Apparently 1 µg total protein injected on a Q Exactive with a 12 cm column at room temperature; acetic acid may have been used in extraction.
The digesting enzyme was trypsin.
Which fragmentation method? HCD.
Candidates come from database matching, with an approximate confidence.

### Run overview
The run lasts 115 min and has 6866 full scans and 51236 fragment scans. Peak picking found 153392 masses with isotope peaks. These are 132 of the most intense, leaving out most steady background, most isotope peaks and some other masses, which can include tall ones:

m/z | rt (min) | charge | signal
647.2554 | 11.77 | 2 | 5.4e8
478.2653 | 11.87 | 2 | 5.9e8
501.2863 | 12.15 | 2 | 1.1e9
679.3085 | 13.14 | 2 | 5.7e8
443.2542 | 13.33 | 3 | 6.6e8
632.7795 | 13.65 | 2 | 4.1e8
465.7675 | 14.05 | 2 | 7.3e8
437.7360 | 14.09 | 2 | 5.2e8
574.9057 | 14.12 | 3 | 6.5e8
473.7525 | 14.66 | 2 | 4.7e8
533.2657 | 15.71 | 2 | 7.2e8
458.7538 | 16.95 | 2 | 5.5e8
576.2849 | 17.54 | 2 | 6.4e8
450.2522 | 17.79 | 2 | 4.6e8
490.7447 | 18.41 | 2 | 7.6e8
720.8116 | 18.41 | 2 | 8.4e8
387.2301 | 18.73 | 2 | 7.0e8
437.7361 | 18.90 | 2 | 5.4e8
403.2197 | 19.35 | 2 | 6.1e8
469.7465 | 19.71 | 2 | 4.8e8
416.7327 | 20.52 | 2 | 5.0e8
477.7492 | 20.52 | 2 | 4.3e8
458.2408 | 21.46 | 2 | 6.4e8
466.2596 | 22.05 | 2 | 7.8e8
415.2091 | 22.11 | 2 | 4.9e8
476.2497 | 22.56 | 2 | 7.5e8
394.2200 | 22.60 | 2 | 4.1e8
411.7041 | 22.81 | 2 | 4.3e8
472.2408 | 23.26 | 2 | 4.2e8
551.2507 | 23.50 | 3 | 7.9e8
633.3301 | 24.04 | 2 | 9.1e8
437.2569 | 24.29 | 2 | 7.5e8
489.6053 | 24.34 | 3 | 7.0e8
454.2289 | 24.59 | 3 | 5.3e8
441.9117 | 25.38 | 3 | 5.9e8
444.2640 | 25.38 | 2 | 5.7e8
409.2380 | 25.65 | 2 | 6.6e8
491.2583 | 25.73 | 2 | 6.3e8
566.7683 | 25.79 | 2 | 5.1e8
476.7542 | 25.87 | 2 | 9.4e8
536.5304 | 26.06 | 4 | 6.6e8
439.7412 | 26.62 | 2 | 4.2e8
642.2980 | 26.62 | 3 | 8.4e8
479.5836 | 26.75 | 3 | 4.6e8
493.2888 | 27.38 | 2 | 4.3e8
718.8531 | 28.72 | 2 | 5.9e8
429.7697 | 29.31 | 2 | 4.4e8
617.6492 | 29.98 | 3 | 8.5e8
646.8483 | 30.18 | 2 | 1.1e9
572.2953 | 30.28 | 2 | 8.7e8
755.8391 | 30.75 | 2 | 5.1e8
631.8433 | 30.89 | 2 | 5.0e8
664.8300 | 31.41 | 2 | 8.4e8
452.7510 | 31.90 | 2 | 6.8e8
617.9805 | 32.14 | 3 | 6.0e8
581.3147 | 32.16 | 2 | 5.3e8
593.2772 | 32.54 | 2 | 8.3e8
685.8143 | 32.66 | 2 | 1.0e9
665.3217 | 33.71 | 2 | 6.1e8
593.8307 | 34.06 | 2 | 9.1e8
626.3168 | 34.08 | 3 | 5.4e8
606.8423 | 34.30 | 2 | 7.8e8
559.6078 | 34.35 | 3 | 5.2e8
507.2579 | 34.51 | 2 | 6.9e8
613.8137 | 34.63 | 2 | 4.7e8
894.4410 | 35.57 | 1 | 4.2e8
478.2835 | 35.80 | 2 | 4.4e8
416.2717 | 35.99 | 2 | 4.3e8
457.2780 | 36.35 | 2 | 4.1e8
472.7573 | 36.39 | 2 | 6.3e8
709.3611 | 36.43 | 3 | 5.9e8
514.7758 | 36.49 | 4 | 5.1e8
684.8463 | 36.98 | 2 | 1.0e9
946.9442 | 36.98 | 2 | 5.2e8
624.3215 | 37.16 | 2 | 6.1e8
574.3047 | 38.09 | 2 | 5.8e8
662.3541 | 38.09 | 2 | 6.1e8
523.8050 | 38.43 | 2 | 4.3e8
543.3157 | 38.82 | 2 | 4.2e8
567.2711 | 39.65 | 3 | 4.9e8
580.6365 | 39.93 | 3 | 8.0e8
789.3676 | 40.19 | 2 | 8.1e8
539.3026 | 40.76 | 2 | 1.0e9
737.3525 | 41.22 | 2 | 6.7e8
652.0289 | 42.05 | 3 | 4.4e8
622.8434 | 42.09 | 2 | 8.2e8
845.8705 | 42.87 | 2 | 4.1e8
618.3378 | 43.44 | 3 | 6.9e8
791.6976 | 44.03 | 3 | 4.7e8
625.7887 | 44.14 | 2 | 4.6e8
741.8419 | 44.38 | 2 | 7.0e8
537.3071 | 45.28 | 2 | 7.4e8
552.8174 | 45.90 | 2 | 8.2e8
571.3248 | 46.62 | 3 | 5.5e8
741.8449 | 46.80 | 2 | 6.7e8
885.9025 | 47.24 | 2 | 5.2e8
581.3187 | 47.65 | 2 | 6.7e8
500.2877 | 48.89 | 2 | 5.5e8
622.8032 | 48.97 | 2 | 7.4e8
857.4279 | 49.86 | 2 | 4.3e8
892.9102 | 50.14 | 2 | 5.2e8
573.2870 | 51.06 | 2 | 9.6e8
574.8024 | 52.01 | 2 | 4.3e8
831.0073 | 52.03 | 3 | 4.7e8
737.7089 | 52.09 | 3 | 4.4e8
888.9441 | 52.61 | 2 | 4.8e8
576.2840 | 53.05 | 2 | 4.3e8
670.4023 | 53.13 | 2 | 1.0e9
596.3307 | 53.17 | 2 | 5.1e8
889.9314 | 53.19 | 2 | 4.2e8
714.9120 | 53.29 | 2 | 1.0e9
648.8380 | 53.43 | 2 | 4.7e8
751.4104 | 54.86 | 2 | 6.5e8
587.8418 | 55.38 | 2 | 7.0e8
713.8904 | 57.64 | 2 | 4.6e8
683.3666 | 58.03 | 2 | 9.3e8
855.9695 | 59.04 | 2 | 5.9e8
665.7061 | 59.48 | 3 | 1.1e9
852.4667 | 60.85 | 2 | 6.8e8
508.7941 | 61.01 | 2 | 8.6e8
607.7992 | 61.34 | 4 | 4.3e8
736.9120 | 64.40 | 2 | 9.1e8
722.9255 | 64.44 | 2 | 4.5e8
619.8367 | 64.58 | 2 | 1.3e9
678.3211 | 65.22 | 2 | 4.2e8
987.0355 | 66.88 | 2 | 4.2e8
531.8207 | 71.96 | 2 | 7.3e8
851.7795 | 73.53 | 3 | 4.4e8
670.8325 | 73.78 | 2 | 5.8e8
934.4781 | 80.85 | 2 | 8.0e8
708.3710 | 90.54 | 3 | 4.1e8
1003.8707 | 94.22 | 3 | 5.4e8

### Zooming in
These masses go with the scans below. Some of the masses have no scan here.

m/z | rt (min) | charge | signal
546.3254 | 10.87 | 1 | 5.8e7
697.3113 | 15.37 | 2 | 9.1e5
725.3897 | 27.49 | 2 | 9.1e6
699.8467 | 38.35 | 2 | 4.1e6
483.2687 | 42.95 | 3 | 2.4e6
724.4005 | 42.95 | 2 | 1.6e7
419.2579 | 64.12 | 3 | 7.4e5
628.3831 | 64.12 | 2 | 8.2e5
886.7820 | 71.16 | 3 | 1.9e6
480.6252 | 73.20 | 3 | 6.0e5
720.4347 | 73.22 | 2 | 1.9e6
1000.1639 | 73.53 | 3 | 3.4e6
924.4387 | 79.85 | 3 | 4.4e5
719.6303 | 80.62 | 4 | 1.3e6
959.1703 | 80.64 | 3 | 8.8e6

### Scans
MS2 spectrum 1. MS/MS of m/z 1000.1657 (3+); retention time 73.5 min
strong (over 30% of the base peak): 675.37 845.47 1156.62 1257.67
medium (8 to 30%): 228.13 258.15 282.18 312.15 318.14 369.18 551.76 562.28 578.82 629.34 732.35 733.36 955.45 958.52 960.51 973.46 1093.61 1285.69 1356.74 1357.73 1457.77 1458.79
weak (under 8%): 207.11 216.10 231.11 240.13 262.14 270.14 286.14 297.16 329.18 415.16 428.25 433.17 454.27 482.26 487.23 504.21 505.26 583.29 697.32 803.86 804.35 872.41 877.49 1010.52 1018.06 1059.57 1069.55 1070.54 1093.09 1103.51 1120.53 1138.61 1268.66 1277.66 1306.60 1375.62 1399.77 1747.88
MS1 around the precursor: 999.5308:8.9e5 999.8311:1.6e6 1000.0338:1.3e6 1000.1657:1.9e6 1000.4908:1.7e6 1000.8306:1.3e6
Match: VTVQTNDNTFADSFTVTPVDGILGGSVDK isolated at M+1 (very high)
Fragment ions: y12+ 1156.62, y13+ 1257.67, y9+ 845.47, y7+ 675.37, y6+ 562.28, y10+ 960.51, y12++ 578.82, b3-H2O+ 282.18, y14+ 1356.74, y15+ 13C 1458.79, y15+ 1457.77, y13++ 629.34, int. PVDG 369.18, b9-H2O+ 955.45, b9+ 973.46, int. VQ 228.13, b10-NH3+ 1103.51, int. PVDGI 482.26, y2+ 262.14, y11+ 1059.57, b4+ 428.25, b13-H2O+ 1375.62, y7-H2O++ 329.18, int. DGI 286.14, b10+ 1120.53, y12-H2O+ 1138.61, int. TN 216.10, b8+ 872.41, b12+ 1306.60, y5+ 505.26

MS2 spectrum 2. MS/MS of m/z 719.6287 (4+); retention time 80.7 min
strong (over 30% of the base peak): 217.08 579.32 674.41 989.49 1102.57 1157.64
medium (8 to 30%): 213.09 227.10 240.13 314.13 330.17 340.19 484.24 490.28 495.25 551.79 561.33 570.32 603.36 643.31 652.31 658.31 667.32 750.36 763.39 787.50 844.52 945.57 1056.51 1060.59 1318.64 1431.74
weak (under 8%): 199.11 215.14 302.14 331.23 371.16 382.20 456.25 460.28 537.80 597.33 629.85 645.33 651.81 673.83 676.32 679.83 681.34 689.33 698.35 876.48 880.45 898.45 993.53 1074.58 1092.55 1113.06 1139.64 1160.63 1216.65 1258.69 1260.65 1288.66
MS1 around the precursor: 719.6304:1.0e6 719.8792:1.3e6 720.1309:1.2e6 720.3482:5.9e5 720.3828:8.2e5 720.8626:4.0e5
Match: SEIPAAIHLC(cam)PEIWTPDTGLLTEALK (very high)
Fragment ions: b2+ 217.08, y11+ 1157.64, y11++ 579.32, y6+ 674.41, y9+ 945.57, y8+ 844.52, y5+ 561.33, int. PD 213.09, int. PAAIHL 603.36, y10+ 1060.59, y11-H2O++ 570.32, int. TPD 314.13, int. PE 227.10, y7+ 787.50, b12+ 1318.64, int. PAAIH 490.28, b3+ 330.17, int. PAA 240.13, int. EIP 340.19, b13+ 1431.74, int. PDTGL 484.24, y3+ 331.23, int. TEA 302.14, y11-H2O+ 1139.64, b10+ 1092.55, int. PDTG 371.16, y12+ 1258.69, y12++ 629.85, y4+ 460.28, int. TP 199.11, int. LT 215.14, int. PDTGLL 597.33

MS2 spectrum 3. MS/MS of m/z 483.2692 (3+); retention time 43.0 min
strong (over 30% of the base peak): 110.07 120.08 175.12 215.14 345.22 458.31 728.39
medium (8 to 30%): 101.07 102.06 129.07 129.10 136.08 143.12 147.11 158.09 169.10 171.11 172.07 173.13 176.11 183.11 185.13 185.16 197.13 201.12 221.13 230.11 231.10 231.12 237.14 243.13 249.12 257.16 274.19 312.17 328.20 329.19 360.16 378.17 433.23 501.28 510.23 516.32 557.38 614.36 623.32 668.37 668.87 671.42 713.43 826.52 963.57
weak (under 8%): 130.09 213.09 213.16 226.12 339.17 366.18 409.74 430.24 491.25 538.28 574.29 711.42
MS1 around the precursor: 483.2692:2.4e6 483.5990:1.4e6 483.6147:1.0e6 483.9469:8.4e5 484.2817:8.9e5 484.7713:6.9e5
Match: FTELTQGNVIAVR (very high)
Fragment ions: y4+ 458.31, y3+ 345.22, F immonium 120.08, y1+ 175.12, int. LT 215.14, int. LT-H2O 197.13, y5+ 557.38, Q immonium 101.07, y2+ 274.19, a2+ 221.13, b3-H2O+ 360.16, b2-H2O+ 231.12, b2+ 249.12, b3+ 378.17, y2-NH3+ 257.16, int. EL 243.13, E immonium 102.06, y1-NH3+ 158.09, int. AV-CO 143.12, int. GN 172.07, y6+ 671.42, int. IA 185.13, int. VI-CO 185.16, y3-NH3+ 328.20, int. AV 171.11, int. TQ 230.11, int. TE 231.10, y7-NH3+ 711.42, b4+ 491.25, int. TE-H2O 213.09, b5-H2O+ 574.29, int. VI 213.16

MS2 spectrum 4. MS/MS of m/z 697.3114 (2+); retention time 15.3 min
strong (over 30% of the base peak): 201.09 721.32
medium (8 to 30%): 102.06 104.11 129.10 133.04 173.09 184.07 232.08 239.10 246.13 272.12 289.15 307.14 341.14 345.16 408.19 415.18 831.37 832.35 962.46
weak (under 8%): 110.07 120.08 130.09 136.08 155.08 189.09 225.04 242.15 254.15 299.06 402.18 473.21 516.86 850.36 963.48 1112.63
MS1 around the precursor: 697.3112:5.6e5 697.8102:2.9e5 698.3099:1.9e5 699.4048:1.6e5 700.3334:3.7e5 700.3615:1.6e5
Match: AEAC(cam)LQPSETC(cam)K (very high)
Fragment ions: y6+ 721.32, b2+ 201.09, y2+ 307.14, y7-NH3+ 832.35, int. AC(cam) 232.08, a2+ 173.09, b3+ 272.12, y3+ 408.19, C(cam) immonium 133.04, y8+ 962.46, int. PSET 415.18, y1-H2O+ 129.10, y7-H2O+ 831.37, E immonium 102.06, int. AC(cam)L 345.16, int. C(cam)LQ 402.18, y1-NH3+ 130.09, int. LQ 242.15

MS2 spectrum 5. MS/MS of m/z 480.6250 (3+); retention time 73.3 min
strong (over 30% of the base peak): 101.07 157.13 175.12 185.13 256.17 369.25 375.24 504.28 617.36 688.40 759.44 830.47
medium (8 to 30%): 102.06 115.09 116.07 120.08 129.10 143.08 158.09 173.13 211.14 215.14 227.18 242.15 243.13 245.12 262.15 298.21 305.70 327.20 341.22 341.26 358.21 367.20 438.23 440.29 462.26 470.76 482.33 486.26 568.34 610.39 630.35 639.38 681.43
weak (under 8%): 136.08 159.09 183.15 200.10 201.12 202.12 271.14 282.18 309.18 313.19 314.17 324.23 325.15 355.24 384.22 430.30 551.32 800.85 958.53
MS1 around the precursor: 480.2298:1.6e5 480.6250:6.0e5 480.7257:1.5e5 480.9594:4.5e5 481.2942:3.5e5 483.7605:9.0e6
Match: LAALLQAAALELSR (very high)
Fragment ions: y4+ 504.28, y6+ 688.40, a2+ 157.13, y5+ 617.36, b3+ 256.17, b2+ 185.13, y3+ 375.24, b4+ 369.25, y8+ 830.47, y1+ 175.12, y7+ 759.44, Q immonium 101.07, b5+ 482.33, b6+ 610.39, y2+ 262.15, a4+ 341.26, int. LE 243.13, b7+ 681.43, int. LQ 242.15, y4-H2O+ 486.26, y1-NH3+ 158.09, int. AA-CO 115.09, E immonium 102.06, y2-NH3+ 245.12, int. LL 227.18, int. LE-CO 215.14, int. ALL 298.21, int. AA 143.08, int. LS-CO 173.13, y3-NH3+ 358.21, int. AAAL 327.20, y9-H2O++ 470.76, int. LQAA 384.22, int. ALE 314.17, int. LQA 313.19, y9+ 958.53, int. LS 201.12, y5++ 309.18, int. LLQ 355.24, int. QAA 271.14, int. QA 200.10

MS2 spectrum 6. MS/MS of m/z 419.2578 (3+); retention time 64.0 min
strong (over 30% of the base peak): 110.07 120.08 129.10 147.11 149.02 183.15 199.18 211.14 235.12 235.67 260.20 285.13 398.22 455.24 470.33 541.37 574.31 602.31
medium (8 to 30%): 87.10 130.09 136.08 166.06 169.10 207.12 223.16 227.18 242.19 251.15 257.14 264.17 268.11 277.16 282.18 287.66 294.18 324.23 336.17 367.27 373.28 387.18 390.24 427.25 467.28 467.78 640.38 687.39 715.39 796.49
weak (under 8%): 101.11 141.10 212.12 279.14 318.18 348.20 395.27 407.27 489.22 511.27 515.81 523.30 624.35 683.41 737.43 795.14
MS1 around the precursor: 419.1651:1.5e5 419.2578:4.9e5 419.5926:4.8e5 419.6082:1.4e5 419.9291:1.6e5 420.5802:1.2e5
Match: FHLGFIAPLLK (very high)
Fragment ions: F immonium 120.08, y4+ 470.33, b2+ 285.13, int. PL 211.14, b5+ 602.31, y2+ 260.20, y1+ 147.11, H immonium 110.07, int. PL-CO 183.15, y1-H2O+ 129.10, int. LL-CO 199.18, a5+ 574.31, y4++ 235.67, y5+ 541.37, b4+ 455.24, b3+ 398.22, int. IAP 282.18, y1-NH3+ 130.09, b6+ 715.39, y3+ 373.28, int. PLL 324.23, a2+ 257.14, int. AP 169.10, int. HL 251.15, y2-H2O+ 242.19, a4+ 427.25, int. HL-CO 223.16, int. LL 227.18, int. AP-CO 141.10, K immonium 101.11, int. IAPL 395.27, int. LGF 318.18

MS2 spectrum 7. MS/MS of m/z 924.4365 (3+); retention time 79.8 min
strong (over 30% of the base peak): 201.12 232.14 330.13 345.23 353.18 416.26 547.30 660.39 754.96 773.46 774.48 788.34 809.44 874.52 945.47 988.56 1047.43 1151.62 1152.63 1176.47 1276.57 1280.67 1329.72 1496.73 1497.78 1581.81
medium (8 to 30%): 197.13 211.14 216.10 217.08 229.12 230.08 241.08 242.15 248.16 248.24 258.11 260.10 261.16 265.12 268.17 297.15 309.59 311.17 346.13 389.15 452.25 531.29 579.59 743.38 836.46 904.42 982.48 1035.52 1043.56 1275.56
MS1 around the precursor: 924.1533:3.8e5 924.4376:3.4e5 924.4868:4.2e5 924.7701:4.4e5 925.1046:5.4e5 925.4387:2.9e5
Match: KNEETGEMQEVSEEYNTILMAIGR (very high)
Fragment ions: y6+ 660.39, y5+ 547.30, y4+ 416.26, y10+ 1151.62, b7+ 788.34, y9+ 988.56, b10+ 1176.47, y2+ 232.14, y13+ 1496.73, y8+ 874.52, int. EV-CO 201.12, y11+ 1280.67, b11+ 13C 1276.57, y7+ 773.46, y3+ 345.23, b9+ 1047.43, int. AIG 242.15, int. QE 258.11, int. SE 217.08, b11+ 1275.56, int. NT 216.10, int. EV 229.12, int. SEE 346.13, int. EMQ 389.15, int. MQ 260.10

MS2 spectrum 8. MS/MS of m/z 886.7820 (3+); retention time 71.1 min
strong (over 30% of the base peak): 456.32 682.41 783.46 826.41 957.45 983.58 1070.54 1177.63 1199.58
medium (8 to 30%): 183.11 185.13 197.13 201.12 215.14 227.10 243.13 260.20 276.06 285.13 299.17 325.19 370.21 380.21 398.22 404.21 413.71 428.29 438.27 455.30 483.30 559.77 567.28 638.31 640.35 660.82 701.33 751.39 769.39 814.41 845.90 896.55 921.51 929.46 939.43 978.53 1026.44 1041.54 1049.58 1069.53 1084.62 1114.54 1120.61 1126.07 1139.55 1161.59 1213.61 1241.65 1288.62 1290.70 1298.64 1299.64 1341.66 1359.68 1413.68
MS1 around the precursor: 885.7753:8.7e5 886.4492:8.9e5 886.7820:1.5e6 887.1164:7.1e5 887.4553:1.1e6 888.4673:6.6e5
Match: HFILEEGMLEVDC(cam)TSLTPEPVLK isolated at M+1 (very high)
Fragment ions: y6+ 682.41, y4+ 456.32, b8+ 957.45, y7+ 783.46, b10+ 1199.58, b7+ 826.41, y9+ 983.58, b9+ 1070.54, b5+ 640.35, int. LE 243.13, int. PV 197.13, b2+ 285.13, y12+ 1359.68, y8+ 896.55, y2+ 260.20, int. SL 201.12, b3+ 398.22, int. PE 227.10, y10+ 1084.62, b12+ 1413.68, a8+ 929.46, b6+ 769.39, b3-H2O+ 380.21, int. SL-H2O 183.11, b7++ 413.71, y12-H2O+ 1341.66, int. LT 215.14, b11+ 13C 1299.64, int. DC(cam) 276.06, b8-H2O+ 939.43, b11+ 1298.64

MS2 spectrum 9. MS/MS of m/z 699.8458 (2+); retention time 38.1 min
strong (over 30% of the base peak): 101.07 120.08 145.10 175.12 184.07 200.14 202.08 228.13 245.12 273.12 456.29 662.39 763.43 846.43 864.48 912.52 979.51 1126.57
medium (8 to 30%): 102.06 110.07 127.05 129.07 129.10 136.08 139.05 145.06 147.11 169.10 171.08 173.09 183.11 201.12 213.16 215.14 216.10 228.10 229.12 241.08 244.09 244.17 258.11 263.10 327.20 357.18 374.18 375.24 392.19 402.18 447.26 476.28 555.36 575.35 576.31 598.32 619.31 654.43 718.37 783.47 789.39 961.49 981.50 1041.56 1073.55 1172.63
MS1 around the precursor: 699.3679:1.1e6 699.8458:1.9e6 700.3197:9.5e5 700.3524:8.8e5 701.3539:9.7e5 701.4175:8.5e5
Match: unknown

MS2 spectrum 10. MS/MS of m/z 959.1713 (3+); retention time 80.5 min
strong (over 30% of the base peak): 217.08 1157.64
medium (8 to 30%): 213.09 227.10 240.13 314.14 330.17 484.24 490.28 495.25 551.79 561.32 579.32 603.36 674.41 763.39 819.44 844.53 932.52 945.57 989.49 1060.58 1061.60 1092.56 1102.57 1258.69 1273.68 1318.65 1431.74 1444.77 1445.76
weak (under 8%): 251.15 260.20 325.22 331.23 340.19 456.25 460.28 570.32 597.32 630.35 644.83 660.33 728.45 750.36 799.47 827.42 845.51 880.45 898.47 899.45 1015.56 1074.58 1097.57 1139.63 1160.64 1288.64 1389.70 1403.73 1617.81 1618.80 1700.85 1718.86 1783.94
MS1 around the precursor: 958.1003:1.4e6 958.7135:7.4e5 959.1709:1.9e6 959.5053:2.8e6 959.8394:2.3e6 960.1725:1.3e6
Same neutral mass as scan 2, at another charge and at about the same time. The peaks in common include that scan's y4+, y5+, y6+, y9+, y10+, y11+, y11++ and y12+.
Match: SEIPAAIHLC(cam)PEIWTPDTGLLTEALK (very high)
Fragment ions: y11+ 1157.64, b2+ 217.08, y12+ 1258.69, y11++ 579.32, y9+ 945.57, b13+ 1431.74, b12+ 1318.65, y5+ 561.32, int. PAAIHL 603.36, b10+ 1092.56, y6+ 674.41, y23++ 1273.68, y13+ 1444.77, int. PAAIH 490.28, y10+ 1060.58, int. PD 213.09, int. PAA 240.13, b8+ 819.44, b3+ 330.17, int. PE 227.10, int. PDTGL 484.24, int. TPD 314.14, b9+ 932.52, int. EIP 340.19, y16+ 1783.94, b14+ 13C 1618.80, y3+ 331.23, int. PDTGLL 597.32, y11-H2O+ 1139.63, b15-H2O+ 1700.85, int. IH 251.15, y19++ 1097.57, b16-H2O++ 899.45, y4+ 460.28, b15+ 1718.86, y2+ 260.20, y11-H2O++ 570.32, a13+ 1403.73, b14+ 1617.81

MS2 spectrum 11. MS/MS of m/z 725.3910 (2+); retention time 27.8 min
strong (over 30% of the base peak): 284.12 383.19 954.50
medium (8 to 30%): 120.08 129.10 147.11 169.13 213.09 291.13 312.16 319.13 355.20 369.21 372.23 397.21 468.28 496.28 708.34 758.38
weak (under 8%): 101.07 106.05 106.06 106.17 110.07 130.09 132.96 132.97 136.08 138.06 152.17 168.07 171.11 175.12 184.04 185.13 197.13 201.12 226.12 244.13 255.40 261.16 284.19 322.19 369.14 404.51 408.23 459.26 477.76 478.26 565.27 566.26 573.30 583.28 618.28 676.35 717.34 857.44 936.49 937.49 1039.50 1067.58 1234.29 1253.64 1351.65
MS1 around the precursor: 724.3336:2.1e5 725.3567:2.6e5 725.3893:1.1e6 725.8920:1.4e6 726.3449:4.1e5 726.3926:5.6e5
Match: VPDALPVGQNSPQK (very high)
Fragment ions: y9+ 954.50, int. PDA 284.12, b4+ 383.19, int. PDAL 397.21, a5+ 468.28, int. PD 213.09, y7+ 758.38, y3+ 372.23, y3-NH3+ 355.20, b3+ 312.16, b5+ 496.28, a2+ 169.13, y1-H2O+ 129.10, y1+ 147.11, Q immonium 101.07, y9-NH3+ 937.49, y8+ 857.44, y12+ 1253.64, int. PQ 226.12, y10+ 1067.58, b2+ 197.13, y9-H2O+ 936.49, y9++ 13C 478.26, y9++ 477.76, y5+ 573.30, y1-NH3+ 130.09, y4+ 459.26, int. AL 185.13

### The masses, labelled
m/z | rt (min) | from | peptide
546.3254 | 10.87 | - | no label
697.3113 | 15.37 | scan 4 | AEAC(cam)LQPSETC(cam)K
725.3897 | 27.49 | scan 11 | VPDALPVGQNSPQK
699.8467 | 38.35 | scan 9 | no label
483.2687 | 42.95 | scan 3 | FTELTQGNVIAVR
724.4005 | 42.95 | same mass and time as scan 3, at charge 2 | FTELTQGNVIAVR
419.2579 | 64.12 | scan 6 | FHLGFIAPLLK
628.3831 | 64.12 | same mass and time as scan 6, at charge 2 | FHLGFIAPLLK
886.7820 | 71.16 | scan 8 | HFILEEGMLEVDC(cam)TSLTPEPVLK isolated at M+1
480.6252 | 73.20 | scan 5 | LAALLQAAALELSR
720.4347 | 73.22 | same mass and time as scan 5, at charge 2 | LAALLQAAALELSR
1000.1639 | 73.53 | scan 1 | VTVQTNDNTFADSFTVTPVDGILGGSVDK isolated at M+1
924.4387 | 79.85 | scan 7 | KNEETGEMQEVSEEYNTILMAIGR
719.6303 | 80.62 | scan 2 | SEIPAAIHLC(cam)PEIWTPDTGLLTEALK
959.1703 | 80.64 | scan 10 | SEIPAAIHLC(cam)PEIWTPDTGLLTEALK